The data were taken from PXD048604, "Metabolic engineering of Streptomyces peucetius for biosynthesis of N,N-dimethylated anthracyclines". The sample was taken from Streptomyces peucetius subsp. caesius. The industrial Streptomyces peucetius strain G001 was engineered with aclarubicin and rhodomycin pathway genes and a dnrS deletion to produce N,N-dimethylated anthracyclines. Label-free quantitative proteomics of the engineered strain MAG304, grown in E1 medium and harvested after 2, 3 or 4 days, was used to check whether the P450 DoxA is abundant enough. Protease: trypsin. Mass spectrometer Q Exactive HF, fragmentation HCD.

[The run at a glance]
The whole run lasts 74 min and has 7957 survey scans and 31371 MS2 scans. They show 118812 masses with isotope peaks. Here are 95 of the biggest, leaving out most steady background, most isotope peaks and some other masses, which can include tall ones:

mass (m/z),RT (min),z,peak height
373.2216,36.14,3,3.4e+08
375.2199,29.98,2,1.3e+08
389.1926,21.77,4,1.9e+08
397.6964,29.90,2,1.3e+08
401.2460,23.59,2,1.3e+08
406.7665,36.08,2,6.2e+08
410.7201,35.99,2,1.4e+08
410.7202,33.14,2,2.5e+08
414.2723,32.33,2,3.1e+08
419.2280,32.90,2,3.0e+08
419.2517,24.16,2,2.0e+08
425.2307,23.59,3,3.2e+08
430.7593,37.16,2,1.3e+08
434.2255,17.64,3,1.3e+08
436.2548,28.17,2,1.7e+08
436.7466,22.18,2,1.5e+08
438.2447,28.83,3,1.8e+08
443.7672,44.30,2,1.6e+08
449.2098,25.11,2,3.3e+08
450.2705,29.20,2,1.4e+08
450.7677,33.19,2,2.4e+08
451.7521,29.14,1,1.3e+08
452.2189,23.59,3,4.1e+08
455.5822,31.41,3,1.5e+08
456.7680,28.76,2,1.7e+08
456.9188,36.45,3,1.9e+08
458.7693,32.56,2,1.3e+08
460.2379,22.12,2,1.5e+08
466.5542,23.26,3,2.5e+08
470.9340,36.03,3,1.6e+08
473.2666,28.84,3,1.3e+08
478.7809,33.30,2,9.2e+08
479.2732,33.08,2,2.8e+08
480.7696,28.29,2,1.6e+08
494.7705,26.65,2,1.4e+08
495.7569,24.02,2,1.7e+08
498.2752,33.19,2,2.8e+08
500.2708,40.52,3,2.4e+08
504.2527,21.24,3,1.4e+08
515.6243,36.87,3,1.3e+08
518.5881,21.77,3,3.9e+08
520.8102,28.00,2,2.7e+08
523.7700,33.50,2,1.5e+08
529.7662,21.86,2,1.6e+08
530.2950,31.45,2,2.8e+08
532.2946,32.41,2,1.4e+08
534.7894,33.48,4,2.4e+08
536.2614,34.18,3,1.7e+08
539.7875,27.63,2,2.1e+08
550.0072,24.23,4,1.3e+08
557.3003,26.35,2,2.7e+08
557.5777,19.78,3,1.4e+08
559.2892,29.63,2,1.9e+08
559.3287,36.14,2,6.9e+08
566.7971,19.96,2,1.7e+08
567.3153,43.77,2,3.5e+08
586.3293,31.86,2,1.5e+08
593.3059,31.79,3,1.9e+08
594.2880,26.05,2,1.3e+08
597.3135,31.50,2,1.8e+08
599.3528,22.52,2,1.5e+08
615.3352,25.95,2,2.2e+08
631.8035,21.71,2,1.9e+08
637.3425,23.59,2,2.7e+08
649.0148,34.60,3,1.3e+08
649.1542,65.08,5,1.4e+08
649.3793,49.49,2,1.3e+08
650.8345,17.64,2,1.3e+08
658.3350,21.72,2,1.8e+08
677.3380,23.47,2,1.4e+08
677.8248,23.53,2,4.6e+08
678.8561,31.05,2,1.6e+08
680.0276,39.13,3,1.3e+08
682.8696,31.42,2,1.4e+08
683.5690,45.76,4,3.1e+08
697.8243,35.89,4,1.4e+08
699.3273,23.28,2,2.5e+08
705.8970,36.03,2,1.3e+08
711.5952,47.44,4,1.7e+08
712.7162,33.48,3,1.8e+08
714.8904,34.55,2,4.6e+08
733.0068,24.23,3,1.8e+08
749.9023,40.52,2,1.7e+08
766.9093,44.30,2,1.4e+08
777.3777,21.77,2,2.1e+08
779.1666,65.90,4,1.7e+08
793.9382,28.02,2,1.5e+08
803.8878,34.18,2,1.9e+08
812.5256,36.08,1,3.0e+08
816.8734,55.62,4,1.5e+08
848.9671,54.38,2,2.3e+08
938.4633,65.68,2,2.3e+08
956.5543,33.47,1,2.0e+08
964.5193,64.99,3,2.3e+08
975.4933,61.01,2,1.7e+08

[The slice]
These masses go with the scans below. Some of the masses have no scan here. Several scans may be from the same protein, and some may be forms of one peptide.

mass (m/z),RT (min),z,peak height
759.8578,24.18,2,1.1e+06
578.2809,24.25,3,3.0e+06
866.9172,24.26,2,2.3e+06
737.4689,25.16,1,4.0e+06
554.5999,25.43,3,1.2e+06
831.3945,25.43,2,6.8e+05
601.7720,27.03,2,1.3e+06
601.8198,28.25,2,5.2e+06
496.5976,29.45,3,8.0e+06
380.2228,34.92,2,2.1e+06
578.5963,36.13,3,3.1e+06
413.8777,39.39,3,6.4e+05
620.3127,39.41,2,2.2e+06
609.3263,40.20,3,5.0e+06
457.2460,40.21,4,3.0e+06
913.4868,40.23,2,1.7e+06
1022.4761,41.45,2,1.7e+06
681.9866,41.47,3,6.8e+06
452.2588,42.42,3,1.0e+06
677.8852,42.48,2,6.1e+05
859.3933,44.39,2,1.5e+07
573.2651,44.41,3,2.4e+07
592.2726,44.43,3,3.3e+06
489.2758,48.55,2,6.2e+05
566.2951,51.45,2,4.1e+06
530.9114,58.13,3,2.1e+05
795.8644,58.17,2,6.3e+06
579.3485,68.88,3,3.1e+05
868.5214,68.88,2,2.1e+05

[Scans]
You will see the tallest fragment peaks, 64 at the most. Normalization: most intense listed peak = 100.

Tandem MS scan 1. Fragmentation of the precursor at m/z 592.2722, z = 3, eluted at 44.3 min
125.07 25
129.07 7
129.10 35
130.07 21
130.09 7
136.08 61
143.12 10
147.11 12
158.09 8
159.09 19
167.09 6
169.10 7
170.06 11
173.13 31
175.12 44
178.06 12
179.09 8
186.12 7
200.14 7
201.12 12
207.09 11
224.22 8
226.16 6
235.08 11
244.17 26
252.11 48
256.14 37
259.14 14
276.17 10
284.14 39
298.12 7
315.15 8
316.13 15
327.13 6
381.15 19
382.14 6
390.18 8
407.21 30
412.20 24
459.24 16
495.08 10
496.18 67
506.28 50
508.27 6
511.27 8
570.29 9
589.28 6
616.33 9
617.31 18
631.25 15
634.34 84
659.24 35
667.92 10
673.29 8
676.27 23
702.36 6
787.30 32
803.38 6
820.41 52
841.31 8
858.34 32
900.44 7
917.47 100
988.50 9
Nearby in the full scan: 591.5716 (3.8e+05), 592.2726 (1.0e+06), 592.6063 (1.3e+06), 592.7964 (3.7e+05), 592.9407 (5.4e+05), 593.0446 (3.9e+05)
Peak assignments:
175.12,y_1
276.17,y_2
407.21,y_3
506.28,y_4
634.34,y_5
820.41,y_6
917.47,y_7
459.24,y_7++
988.50,y_8
252.11,b_2
381.15,b_3
496.18,b_4
659.24,b_5
787.30,b_6
858.34,b_7
158.09,y_1-NH3
259.14,y_2-NH3
616.33,y_5-H2O
617.31,y_5-NH3
803.38,y_6-NH3
900.44,y_7-NH3
841.31,b_7-NH3
631.25,a_5
169.10,AP internal
256.14,PW-CO internal
284.14,PW internal
315.15,WQ internal
412.20,PWQ internal
511.27,PWQV internal
136.08,imm. Y
159.09,imm. W
Interpretation: (cam)-GHEDYQAPWQVMTR - 65%; GH(cam)EDYQAPWQVMTR - 10%

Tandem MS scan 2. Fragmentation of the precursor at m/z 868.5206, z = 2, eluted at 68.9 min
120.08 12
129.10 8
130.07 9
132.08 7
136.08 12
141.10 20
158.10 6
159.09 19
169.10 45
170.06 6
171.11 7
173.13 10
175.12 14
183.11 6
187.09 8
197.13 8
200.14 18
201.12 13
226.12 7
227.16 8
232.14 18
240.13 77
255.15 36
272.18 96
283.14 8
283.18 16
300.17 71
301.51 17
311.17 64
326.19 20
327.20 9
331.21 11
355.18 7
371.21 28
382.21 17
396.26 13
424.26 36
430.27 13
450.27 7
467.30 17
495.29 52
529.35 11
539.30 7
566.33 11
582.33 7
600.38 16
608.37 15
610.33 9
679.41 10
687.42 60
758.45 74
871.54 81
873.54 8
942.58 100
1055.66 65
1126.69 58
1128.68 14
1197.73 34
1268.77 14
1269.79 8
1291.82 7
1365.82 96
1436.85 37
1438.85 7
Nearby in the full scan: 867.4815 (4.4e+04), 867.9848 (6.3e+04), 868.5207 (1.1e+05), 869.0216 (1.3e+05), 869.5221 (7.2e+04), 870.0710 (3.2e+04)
Peak assignments:
175.12,y_1
232.14,y_2
331.21,y_3
430.27,y_4
529.35,y_5
600.38,y_6
687.42,y_7
758.45,y_8
871.54,y_9
942.58,y_10
1055.66,y_11
1126.69,y_12
1197.73,y_13
1268.77,y_14
1365.82,y_15
1436.85,y_16
300.17,b_2
371.21,b_3
539.30,b_5
610.33,b_6
272.18,a_2
141.10,AP-CO internal
169.10,AP internal
171.11,AV internal
240.13,APA internal
311.17,APAA internal
327.20,AAAL internal
424.26,PAAAL internal
495.29,PAAALA internal
159.09,imm. W
Interpretation: WLAPAAALALASAVVVGR - 99%
Protein: SRPBCC domain-containing protein (OGH68_19605, A0ABY6I8X5)

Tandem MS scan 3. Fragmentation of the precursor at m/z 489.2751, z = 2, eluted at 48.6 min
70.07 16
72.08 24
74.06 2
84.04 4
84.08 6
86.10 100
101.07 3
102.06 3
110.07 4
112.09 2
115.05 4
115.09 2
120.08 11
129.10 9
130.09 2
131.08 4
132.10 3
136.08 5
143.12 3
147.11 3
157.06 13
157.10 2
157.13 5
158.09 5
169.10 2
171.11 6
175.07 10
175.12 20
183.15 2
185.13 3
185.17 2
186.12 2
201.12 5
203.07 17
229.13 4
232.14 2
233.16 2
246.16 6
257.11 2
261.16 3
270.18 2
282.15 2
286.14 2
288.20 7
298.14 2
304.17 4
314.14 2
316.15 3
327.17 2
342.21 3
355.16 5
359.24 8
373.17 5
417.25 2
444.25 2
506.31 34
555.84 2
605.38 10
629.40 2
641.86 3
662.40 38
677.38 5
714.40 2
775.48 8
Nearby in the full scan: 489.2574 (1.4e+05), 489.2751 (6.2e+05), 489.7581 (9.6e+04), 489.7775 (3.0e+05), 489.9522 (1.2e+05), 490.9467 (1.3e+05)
Peak assignments:
175.12,y_1
246.16,y_2
359.24,y_3
506.31,y_4
605.38,y_5
662.40,y_6
775.48,y_7
203.07,b_2
316.15,b_3
373.17,b_4
158.09,y_1-NH3
229.13,y_2-NH3
342.21,y_3-NH3
298.14,b_3-H2O
355.16,b_4-H2O
175.07,a_2
129.10,GV-CO internal
143.12,LG-CO internal
157.10,GV internal
157.13,LA-CO internal
171.11,LG internal
185.13,LA internal
233.16,FL-CO internal
261.16,FL internal
270.18,LGV internal
286.14,DLG internal
304.17,GVF internal
417.25,LGVF internal
72.08,imm. V
86.10,imm. L/I
112.09,imm. R-NH3
120.08,imm. F
Interpretation: SDLGVFLAR - 99%

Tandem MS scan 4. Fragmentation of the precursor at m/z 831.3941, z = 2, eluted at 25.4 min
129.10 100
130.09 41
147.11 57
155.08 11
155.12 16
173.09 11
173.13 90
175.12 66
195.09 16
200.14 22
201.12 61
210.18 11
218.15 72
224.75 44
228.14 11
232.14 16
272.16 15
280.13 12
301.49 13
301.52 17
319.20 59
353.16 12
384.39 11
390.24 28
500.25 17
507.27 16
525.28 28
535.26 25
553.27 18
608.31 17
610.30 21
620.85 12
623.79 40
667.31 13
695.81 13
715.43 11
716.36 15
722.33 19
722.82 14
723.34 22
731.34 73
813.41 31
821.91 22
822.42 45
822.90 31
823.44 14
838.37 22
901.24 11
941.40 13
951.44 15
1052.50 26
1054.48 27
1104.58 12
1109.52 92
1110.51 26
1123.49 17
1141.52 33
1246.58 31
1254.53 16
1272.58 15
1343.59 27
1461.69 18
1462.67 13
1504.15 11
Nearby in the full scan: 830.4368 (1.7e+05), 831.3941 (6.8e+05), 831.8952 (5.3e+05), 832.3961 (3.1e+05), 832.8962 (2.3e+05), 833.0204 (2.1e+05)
Peak assignments:
147.11,y_1
218.15,y_2
319.20,y_3
390.24,y_4
608.31,y_6
723.34,y_7
838.37,y_8
951.44,y_9
1052.50,y_10
1109.52,y_11
1246.58,y_12
623.79,y_12++
667.31,y_13++
695.81,y_14++
1461.69,y_15
731.34,y_15++
201.12,b_2
272.16,b_3
553.27,b_6
610.30,b_7
1054.48,b_11
1141.52,b_12
1343.59,b_14
722.82,b_15++
129.10,y_1-H2O
130.09,y_1-NH3
200.14,y_2-H2O
722.33,y_15-H2O++
535.26,b_6-H2O
1123.49,b_12-H2O
1254.53,b_13-H2O
173.13,a_2
525.28,a_6
155.08,AT-H2O internal
173.09,AT internal
195.09,HG internal
228.14,VAG internal
353.16,AGSH internal
Interpretation: TVAGSHGTLDDSMATAK - 99%
Protein: DNA topoisomerase (ATP-hydrolyzing) (OGH68_27890, A0ABY6ID27)

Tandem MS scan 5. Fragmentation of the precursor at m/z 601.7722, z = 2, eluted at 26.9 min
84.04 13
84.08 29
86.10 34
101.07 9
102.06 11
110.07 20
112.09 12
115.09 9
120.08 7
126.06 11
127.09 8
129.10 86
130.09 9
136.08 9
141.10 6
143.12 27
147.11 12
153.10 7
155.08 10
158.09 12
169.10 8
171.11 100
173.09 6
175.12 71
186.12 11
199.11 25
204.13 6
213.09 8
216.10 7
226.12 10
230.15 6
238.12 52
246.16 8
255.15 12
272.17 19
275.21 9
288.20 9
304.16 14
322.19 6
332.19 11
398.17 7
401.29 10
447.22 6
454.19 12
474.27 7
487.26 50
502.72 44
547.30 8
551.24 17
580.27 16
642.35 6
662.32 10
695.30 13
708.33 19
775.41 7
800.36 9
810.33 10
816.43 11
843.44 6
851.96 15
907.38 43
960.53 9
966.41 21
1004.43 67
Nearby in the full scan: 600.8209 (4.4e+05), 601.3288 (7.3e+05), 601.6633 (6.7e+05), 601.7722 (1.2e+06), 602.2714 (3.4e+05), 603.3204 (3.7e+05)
Peak assignments:
175.12,y_1
304.16,y_2
580.27,y_4
695.30,y_5
810.33,y_6
907.38,y_7
454.19,y_7++
1004.43,y_8
502.72,y_8++
551.24,y_9++
199.11,b_2
158.09,y_1-NH3
171.11,a_2
84.04,imm. E-H2O
102.06,imm. E
112.09,imm. R-NH3
120.08,imm. F
Interpretation: TPPPDDFEER - 99%
Protein: DNA topoisomerase (ATP-hydrolyzing) (OGH68_27890, A0ABY6ID27)

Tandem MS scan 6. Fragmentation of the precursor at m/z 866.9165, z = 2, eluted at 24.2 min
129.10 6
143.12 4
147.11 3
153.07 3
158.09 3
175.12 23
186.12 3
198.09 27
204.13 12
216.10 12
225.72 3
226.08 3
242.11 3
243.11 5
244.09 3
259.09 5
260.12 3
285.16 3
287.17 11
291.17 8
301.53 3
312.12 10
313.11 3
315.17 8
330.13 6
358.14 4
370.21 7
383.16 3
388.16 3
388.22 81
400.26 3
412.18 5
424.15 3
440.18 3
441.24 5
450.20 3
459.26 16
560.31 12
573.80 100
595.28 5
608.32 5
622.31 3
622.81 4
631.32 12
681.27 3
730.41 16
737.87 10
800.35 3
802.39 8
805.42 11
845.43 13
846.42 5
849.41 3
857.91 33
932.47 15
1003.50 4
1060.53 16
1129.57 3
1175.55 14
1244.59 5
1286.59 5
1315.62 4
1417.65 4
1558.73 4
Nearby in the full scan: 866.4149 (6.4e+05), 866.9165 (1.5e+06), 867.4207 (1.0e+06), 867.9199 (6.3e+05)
Peak assignments:
147.11,y_1
204.13,y_2
291.17,y_3
388.22,y_4
459.26,y_5
560.31,y_6
730.41,y_8
845.43,y_9
932.47,y_10
1003.50,y_11
1060.53,y_12
1175.55,y_13
1417.65,y_15
216.10,b_3
315.17,b_4
800.35,b_9
129.10,y_1-H2O
186.12,y_2-H2O
370.21,y_4-H2O
441.24,y_5-H2O
1286.59,y_14-NH3
198.09,b_3-H2O
412.18,b_5-NH3
287.17,a_4
857.91,prec-NH3++
242.11,PSG internal
243.11,NQ internal
244.09,QD internal
285.16,AVN internal
358.14,NQD internal
Interpretation: GSAVNQDGASN(deam)GLTAPSGK via the M+1 peak - 90%

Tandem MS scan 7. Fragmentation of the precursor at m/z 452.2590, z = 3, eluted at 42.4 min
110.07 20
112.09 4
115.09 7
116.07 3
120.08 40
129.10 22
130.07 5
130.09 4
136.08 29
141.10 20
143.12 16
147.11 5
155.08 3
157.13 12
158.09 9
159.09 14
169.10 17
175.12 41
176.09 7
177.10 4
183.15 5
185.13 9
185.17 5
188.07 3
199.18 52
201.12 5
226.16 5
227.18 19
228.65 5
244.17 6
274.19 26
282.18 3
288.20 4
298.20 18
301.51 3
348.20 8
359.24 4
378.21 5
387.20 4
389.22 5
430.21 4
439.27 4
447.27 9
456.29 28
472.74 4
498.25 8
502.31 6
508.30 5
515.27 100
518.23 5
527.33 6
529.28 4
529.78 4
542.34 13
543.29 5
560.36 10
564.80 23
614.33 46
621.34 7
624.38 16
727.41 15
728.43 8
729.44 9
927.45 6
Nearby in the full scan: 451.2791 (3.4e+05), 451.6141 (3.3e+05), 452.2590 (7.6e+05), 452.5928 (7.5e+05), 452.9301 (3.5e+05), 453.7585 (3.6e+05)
Peak assignments:
175.12,y_1
515.27,y_4
472.74,y_8++
529.28,y_9++
564.80,y_10++
621.34,y_11++
227.18,b_2
158.09,y_1-NH3
498.25,y_4-NH3
927.45,y_8-NH3
199.18,a_2
430.21,TGRD internal
112.09,imm. R-NH3
159.09,imm. W
529.78,y_9++ 13C
Interpretation: LLALTGRDPGWR - 99%
Probably co-isolated: PLHVLPAPAPALR/3 at m/z 451.28, with y_2 288.20, b_3 348.20, y_3 359.24, b_4 447.27, y_4 456.29, y_5 527.33, b_5 560.36, y_6 624.38

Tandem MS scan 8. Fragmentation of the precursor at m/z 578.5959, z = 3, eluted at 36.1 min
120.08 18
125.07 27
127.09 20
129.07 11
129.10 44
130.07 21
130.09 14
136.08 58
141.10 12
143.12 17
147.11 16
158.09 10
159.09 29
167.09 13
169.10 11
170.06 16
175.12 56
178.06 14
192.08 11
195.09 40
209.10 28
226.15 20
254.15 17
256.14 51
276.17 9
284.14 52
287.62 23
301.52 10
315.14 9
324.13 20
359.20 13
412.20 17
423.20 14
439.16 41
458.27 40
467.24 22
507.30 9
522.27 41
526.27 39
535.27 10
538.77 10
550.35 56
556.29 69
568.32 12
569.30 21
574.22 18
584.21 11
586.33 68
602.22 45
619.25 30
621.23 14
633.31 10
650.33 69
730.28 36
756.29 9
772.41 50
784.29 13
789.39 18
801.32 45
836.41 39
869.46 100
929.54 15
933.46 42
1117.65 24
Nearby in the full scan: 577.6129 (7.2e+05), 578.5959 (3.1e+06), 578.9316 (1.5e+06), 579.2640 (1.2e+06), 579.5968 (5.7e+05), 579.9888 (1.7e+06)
Peak assignments:
175.12,y_1
276.17,y_2
423.20,y_3
522.27,y_4
650.33,y_5
836.41,y_6
933.46,y_7
467.24,y_7++
195.09,b_2
324.13,b_3
439.16,b_4
602.22,b_5
730.28,b_6
801.32,b_7
158.09,y_1-NH3
359.20,y_3-CH4SO
458.27,y_4-CH4SO
586.33,y_5-CH4SO
633.31,y_5-NH3
772.41,y_6-CH4SO
869.46,y_7-CH4SO
584.21,b_5-H2O
784.29,b_7-NH3
167.09,a_2
412.20,PWQ internal
136.08,imm. Y
159.09,imm. W
Interpretation: GHEDYQAPWQVM(ox)TR - 99%

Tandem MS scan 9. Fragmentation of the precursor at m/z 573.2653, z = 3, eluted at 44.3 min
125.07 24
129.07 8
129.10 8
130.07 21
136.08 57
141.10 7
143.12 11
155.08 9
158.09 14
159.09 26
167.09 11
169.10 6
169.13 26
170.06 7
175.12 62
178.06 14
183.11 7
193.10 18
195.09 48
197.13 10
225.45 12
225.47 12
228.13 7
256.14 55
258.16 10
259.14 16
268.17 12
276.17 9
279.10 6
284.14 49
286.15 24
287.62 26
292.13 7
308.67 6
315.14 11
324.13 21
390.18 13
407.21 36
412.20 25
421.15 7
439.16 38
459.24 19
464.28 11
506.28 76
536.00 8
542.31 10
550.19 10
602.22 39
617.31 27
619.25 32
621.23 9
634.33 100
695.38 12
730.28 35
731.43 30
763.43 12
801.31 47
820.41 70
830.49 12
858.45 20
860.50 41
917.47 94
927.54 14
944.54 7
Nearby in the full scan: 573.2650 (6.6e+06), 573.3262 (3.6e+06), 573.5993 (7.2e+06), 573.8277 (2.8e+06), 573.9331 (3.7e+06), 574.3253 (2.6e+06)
Against scan 8, the neutral mass is about 15.99 Da lighter. Shared peaks include scan 8's b_2, b_3, b_4, b_5, b_6, b_7, y_1 and y_2. Moved by the same mass: that scan's y_3 to 407.21, y_4 to 506.28, y_5 to 634.33, y_6 to 820.41, y_7 to 917.47.
Peak assignments:
175.12,y_1
276.17,y_2
407.21,y_3
506.28,y_4
634.33,y_5
820.41,y_6
917.47,y_7
459.24,y_7++
195.09,b_2
324.13,b_3
439.16,b_4
602.22,b_5
730.28,b_6
801.31,b_7
158.09,y_1-NH3
258.16,y_2-H2O
259.14,y_2-NH3
390.18,y_3-NH3
617.31,y_5-NH3
308.67,y_5-H2O++
421.15,b_4-H2O
167.09,a_2
141.10,AP-CO internal
169.10,AP internal
228.13,QV internal
256.14,PW-CO internal
284.14,PW internal
292.13,YQ internal
315.14,WQ internal
412.20,PWQ internal
136.08,imm. Y
159.09,imm. W
Interpretation: GHEDYQAPWQVMTR - 99%

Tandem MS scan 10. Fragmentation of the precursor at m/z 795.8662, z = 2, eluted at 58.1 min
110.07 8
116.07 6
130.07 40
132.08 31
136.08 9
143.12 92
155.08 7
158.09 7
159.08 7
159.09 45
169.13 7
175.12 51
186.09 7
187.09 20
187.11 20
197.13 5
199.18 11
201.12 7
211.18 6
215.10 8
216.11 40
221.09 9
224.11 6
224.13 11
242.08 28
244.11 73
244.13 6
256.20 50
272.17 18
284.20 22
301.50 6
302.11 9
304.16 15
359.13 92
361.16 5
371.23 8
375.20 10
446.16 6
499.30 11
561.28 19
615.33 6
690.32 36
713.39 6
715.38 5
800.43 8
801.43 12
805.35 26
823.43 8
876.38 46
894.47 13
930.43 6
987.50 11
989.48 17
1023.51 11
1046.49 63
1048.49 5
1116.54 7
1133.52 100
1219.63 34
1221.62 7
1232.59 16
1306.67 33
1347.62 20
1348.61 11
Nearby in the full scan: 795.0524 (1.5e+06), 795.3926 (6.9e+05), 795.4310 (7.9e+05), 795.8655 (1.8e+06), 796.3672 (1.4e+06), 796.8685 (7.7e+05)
Peak assignments:
175.12,y_1
304.16,y_2
375.20,y_3
561.28,y_4
690.32,y_5
805.35,y_6
876.38,y_7
989.48,y_8
1046.49,y_9
1133.52,y_10
1232.59,y_11
1347.62,y_12
244.11,b_2
359.13,b_3
158.09,y_1-NH3
216.11,a_2
187.11,VS internal
215.10,DV internal
302.11,WD internal
159.09,imm. W
Interpretation: GWDVSGLADEWAER - 99%

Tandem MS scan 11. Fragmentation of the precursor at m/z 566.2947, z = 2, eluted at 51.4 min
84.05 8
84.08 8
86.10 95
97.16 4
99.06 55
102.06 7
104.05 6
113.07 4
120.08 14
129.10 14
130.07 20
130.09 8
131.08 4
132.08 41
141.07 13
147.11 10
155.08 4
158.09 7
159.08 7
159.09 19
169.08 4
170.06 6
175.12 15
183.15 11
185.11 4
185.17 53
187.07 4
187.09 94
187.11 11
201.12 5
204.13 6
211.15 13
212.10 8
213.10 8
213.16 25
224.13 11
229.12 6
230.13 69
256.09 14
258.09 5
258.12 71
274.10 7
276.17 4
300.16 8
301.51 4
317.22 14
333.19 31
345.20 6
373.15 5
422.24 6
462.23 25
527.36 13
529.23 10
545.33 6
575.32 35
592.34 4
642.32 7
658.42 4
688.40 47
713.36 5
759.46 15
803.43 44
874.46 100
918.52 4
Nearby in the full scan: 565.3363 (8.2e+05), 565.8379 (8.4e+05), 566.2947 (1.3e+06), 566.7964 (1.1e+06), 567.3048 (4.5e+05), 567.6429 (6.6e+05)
Peak assignments:
175.12,y_1
276.17,y_2
333.19,y_3
462.23,y_4
575.32,y_5
688.40,y_6
803.43,y_7
874.46,y_8
258.12,b_2
158.09,y_1-NH3
230.13,a_2
131.08,GT-CO internal
141.07,GT-H2O internal
159.08,GT internal
201.12,DL-CO internal
229.12,DL internal
300.16,ADL internal
373.15,WAD internal
84.05,imm. E-H2O
86.10,imm. L/I
102.06,imm. E
159.09,imm. W
Interpretation: AWADLLEGTR - 99%

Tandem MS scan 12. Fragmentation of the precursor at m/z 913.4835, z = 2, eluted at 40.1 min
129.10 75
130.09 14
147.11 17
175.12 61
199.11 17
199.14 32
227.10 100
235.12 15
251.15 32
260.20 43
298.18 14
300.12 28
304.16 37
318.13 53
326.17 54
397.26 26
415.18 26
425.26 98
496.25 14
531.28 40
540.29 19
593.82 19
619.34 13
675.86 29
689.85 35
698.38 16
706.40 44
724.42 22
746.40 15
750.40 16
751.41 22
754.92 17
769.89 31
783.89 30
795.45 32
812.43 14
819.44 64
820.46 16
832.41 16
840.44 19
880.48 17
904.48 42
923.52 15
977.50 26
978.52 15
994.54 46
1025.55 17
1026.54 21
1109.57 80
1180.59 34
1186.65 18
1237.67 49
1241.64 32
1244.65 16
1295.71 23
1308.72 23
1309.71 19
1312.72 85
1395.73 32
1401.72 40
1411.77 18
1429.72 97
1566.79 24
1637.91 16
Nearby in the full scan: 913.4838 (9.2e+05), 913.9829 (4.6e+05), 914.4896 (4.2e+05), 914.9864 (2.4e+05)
Peak assignments:
175.12,y_1
425.26,y_3
540.29,y_4
724.42,y_6
795.45,y_7
923.52,y_8
994.54,y_9
1109.57,y_10
1237.67,y_11
619.34,y_11++
1308.72,y_12
1395.73,y_13
698.38,y_13++
754.92,y_14++
812.43,y_15++
318.13,b_3
832.41,b_8
769.89,b_15++
706.40,y_6-H2O
977.50,y_9-NH3
689.85,y_13-NH3++
746.40,y_14-NH3++
300.12,b_3-H2O
904.48,prec-H2O++
Interpretation: TTDLSAKDAQAAIDHLR - 90%
Protein: DUF349 domain-containing protein (OGH68_06205, A0ABY6I2P8)

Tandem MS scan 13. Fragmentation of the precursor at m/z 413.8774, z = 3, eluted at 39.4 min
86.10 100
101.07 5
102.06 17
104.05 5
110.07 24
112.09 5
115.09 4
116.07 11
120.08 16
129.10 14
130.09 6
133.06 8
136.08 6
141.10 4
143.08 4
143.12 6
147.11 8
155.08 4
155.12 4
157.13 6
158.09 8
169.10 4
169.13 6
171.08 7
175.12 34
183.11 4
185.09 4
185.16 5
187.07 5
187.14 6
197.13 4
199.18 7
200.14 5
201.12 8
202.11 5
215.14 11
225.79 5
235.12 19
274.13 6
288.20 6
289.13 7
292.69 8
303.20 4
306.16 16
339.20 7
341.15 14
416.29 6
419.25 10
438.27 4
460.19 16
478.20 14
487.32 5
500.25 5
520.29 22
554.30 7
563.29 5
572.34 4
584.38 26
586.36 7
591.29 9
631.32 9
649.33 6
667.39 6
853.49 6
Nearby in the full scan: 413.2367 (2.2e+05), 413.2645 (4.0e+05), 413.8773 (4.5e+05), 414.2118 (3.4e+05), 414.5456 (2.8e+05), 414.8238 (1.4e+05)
Peak assignments:
175.12,y_1
306.16,y_2
419.25,y_3
520.29,y_4
649.33,y_5
235.12,b_2
478.20,b_5
591.29,b_6
158.09,y_1-NH3
289.13,y_2-NH3
631.32,y_5-H2O
274.13,b_3-H2O
460.19,b_5-H2O
563.29,a_6
155.08,PG internal
187.07,AD internal
187.14,TL-CO internal
197.13,TL-H2O internal
215.14,TL internal
341.15,PGAD internal
86.10,imm. L/I
102.06,imm. E
104.05,imm. M
110.07,imm. H
112.09,imm. R-NH3
Interpretation: HPGADLETLMR - 99%
Protein: DNA topoisomerase (ATP-hydrolyzing) (OGH68_27890, A0ABY6ID27)

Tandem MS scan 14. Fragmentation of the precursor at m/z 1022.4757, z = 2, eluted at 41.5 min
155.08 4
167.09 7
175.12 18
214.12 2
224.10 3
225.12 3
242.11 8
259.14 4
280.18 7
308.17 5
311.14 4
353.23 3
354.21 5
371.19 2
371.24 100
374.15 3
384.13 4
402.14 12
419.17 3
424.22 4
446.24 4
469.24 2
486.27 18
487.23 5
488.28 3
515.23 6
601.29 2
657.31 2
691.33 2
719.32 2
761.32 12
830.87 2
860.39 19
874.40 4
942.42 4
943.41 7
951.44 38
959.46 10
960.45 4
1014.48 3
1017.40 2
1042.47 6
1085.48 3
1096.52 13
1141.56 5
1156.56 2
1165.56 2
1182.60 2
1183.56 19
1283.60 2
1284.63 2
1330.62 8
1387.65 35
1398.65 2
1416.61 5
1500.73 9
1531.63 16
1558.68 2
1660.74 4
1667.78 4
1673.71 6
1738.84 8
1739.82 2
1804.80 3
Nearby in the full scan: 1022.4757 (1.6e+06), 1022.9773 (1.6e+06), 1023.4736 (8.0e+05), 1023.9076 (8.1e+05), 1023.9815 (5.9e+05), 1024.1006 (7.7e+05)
Peak assignments:
175.12,y_1
371.24,y_3
486.27,y_4
601.29,y_5
761.32,y_6
860.39,y_7
959.46,y_8
1096.52,y_9
1183.56,y_10
1330.62,y_11
1387.65,y_12
1500.73,y_13
1660.74,y_14
830.87,y_14++
874.40,y_15++
1804.80,y_16
951.44,y_17++
657.31,b_7
1085.48,b_11
1283.60,b_13
1558.68,b_15
1673.71,b_16
353.23,y_3-H2O
354.21,y_3-NH3
469.24,y_4-NH3
942.42,y_8-NH3
1165.56,y_10-H2O
155.08,PG internal
224.10,PGS-H2O internal
242.11,PGS internal
402.14,PGSC(cam) internal
515.23,PGSC(cam)I internal
Interpretation: AAPGSC(cam)IGFSHVVC(cam)DDPVR - 99%

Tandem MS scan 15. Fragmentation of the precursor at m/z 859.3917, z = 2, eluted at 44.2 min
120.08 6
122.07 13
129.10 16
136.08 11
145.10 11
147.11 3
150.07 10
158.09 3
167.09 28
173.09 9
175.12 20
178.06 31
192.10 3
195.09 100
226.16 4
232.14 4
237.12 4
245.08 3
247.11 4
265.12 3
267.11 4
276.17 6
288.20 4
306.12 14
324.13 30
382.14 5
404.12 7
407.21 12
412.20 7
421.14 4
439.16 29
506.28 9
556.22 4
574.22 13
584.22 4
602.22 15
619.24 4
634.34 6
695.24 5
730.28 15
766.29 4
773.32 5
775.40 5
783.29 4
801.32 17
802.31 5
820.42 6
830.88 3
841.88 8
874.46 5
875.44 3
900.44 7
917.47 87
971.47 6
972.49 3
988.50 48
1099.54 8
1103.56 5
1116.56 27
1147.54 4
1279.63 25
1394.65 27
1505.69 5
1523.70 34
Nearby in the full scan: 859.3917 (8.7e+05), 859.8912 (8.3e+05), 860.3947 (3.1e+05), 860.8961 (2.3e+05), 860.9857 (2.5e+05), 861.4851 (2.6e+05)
Same neutral mass as scan 9, in a different charge state and at about the same time. Recurring here: scan 9's b_7, y_1, y_2, y_3, y_4, y_5, y_6 and y_7.
Peak assignments:
175.12,y_1
276.17,y_2
407.21,y_3
506.28,y_4
634.34,y_5
820.42,y_6
917.47,y_7
988.50,y_8
1116.56,y_9
1279.63,y_10
1394.65,y_11
1523.70,y_12
830.88,y_13++
195.09,b_2
324.13,b_3
439.16,b_4
602.22,b_5
730.28,b_6
801.32,b_7
158.09,y_1-NH3
900.44,y_7-NH3
971.47,y_8-NH3
1099.54,y_9-NH3
1505.69,y_12-H2O
306.12,b_3-H2O
421.14,b_4-H2O
584.22,b_5-H2O
167.09,a_2
574.22,a_5
773.32,a_7
245.08,ED internal
267.11,HE internal
382.14,HED internal
412.20,PWQ internal
136.08,imm. Y
Interpretation: GHEDYQAPWQVMTR - 99%

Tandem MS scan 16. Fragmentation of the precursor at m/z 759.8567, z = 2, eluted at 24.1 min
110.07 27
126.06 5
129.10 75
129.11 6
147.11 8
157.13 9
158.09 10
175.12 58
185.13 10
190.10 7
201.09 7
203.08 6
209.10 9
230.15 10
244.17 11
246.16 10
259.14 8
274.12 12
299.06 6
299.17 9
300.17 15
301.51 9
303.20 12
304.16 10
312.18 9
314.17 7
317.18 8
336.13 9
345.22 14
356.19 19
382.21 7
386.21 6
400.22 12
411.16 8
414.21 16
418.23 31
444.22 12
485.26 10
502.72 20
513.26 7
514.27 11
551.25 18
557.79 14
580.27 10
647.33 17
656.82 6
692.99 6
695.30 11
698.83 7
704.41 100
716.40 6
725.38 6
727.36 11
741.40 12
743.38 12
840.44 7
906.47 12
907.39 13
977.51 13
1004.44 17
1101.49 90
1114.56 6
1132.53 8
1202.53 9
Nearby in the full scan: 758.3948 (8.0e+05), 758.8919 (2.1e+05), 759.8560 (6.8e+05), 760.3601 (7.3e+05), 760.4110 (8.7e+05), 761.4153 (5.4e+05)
Compared with scan 5, the neutral mass is about 316.17 Da heavier. Shared peaks include that scan's y_1, y_2, y_4, y_5, y_7, y_8, y_8++ and y_9++.
Peak assignments:
175.12,y_1
304.16,y_2
580.27,y_4
695.30,y_5
907.39,y_7
1004.44,y_8
502.72,y_8++
1101.49,y_9
551.25,y_9++
1202.53,y_10
317.18,b_3
418.23,b_4
158.09,y_1-NH3
656.82,y_11-H2O++
299.17,b_3-H2O
400.22,b_4-H2O
129.11,imm. R
Interpretation: STKTPPPDDFEER - 99%
Protein: DNA topoisomerase (ATP-hydrolyzing) (OGH68_27890, A0ABY6ID27)

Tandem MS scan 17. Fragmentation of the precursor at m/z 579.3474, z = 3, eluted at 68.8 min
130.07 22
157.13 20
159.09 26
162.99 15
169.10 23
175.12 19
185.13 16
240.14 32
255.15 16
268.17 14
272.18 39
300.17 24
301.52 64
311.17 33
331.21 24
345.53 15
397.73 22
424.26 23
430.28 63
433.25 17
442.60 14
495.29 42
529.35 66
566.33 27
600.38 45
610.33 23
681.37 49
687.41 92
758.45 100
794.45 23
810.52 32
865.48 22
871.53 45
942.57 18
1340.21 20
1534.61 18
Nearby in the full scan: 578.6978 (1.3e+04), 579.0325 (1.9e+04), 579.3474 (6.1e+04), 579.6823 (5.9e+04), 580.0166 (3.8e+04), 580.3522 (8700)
The same neutral mass as scan 2, in a different charge state and at about the same time. Recurring here: that scan's y_3, y_4, y_5, y_6, y_7, y_8, y_9 and y_10.
Peak assignments:
175.12,y_1
331.21,y_3
430.28,y_4
529.35,y_5
600.38,y_6
687.41,y_7
758.45,y_8
871.53,y_9
942.57,y_10
300.17,b_2
610.33,b_6
681.37,b_7
794.45,b_8
272.18,a_2
157.13,LA-CO internal
169.10,AP internal
185.13,LA internal
311.17,APAA internal
424.26,PAAAL internal
495.29,PAAALA internal
159.09,imm. W
Interpretation: WLAPAAALALASAVVVGR - 99%
Protein: SRPBCC domain-containing protein (OGH68_19605, A0ABY6I8X5)

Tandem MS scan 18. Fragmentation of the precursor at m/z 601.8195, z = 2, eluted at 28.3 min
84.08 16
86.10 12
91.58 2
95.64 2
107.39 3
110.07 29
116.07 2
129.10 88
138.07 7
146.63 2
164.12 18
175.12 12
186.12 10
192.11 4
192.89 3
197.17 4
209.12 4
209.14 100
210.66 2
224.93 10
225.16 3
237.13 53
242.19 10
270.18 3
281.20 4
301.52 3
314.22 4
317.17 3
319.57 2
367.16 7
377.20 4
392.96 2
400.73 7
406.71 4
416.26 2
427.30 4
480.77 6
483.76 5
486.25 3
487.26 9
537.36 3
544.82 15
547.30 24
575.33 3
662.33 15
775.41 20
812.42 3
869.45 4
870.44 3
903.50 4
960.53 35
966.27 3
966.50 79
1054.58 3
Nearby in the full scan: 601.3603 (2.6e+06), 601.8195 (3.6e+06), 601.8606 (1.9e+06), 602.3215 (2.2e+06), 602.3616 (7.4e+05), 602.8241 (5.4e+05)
Peak assignments:
175.12,y_1
487.26,y_5
812.42,y_8
406.71,y_8++
869.45,y_9
966.50,y_10
483.76,y_10++
237.13,b_2
486.25,b_10++
209.14,a_2
367.16,PGPD internal
86.10,imm. L/I
110.07,imm. H
Interpretation: HVPGPDLPTGGR - 99%
Protein: DNA topoisomerase (ATP-hydrolyzing) (OGH68_27890, A0ABY6ID27)
Probably co-isolated: LKGKLDGIAMR/2 at m/z 601.36, with b_2 242.19, y_3 377.20, b_4 427.30, y_5 547.30, y_6 662.33, y_7 775.41, y_9 960.53

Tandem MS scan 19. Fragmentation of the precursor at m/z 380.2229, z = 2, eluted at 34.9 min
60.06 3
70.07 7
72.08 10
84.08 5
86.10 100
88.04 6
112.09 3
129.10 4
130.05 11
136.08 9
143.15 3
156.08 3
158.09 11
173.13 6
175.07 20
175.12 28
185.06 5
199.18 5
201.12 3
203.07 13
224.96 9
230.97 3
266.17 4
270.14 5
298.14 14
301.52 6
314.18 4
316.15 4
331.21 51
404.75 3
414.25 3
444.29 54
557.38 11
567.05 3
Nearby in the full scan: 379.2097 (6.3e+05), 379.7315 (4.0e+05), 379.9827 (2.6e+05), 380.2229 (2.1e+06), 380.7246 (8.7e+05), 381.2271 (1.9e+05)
Peak assignments:
175.12,y_1
331.21,y_3
444.29,y_4
557.38,y_5
203.07,b_2
316.15,b_3
158.09,y_1-NH3
314.18,y_3-NH3
185.06,b_2-H2O
298.14,b_3-H2O
88.04,a_1
175.07,a_2
173.13,SL-CO internal
201.12,SL internal
72.08,imm. V
86.10,imm. L/I
112.09,imm. R-NH3
Interpretation: DSLLGVR - 99%

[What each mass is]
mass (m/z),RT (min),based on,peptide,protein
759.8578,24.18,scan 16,STKTPPPDDFEER,DNA topoisomerase (ATP-hydrolyzing) (A0ABY6ID27)
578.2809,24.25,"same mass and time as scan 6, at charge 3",GSAVNQDGASN(deam)GLTAPSGK via the M+1 peak,-
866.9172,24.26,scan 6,GSAVNQDGASN(deam)GLTAPSGK via the M+1 peak,-
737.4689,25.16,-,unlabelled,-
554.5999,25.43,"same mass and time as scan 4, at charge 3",TVAGSHGTLDDSMATAK,DNA topoisomerase (ATP-hydrolyzing) (A0ABY6ID27)
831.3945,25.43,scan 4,TVAGSHGTLDDSMATAK,DNA topoisomerase (ATP-hydrolyzing) (A0ABY6ID27)
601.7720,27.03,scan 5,TPPPDDFEER,DNA topoisomerase (ATP-hydrolyzing) (A0ABY6ID27)
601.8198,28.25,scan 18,HVPGPDLPTGGR,DNA topoisomerase (ATP-hydrolyzing) (A0ABY6ID27)
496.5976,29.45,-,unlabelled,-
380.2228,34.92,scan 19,DSLLGVR,-
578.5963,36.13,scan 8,GHEDYQAPWQVM(ox)TR,-
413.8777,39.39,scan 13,HPGADLETLMR,DNA topoisomerase (ATP-hydrolyzing) (A0ABY6ID27)
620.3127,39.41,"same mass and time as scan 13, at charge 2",HPGADLETLMR,DNA topoisomerase (ATP-hydrolyzing) (A0ABY6ID27)
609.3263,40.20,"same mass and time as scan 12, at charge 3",TTDLSAKDAQAAIDHLR,DUF349 domain-containing protein (A0ABY6I2P8)
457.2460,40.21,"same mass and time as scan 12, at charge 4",TTDLSAKDAQAAIDHLR,DUF349 domain-containing protein (A0ABY6I2P8)
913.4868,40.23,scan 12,TTDLSAKDAQAAIDHLR,DUF349 domain-containing protein (A0ABY6I2P8)
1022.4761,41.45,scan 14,AAPGSC(cam)IGFSHVVC(cam)DDPVR,-
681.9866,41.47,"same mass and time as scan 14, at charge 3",AAPGSC(cam)IGFSHVVC(cam)DDPVR,-
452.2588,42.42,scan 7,LLALTGRDPGWR,-
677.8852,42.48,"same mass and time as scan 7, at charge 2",LLALTGRDPGWR,-
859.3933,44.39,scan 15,GHEDYQAPWQVMTR,-
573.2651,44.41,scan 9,GHEDYQAPWQVMTR,-
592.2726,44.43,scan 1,(cam)-GHEDYQAPWQVMTR (uncertain),-
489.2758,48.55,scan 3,SDLGVFLAR,-
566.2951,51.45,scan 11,AWADLLEGTR,-
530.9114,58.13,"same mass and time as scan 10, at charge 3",GWDVSGLADEWAER,-
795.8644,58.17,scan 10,GWDVSGLADEWAER,-
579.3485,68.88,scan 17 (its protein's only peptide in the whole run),WLAPAAALALASAVVVGR,SRPBCC domain-containing protein (A0ABY6I8X5) (rests on one peptide)
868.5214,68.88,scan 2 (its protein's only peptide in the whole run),WLAPAAALALASAVVVGR,SRPBCC domain-containing protein (A0ABY6I8X5) (rests on one peptide)

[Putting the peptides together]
- Scans 4, 5, 13, 16 and 18: 5 peptides of DNA topoisomerase (ATP-hydrolyzing) (OGH68_27890, A0ABY6ID27). These scans cover residues 5-17, 211-233 and 723-739 of its 816 residues.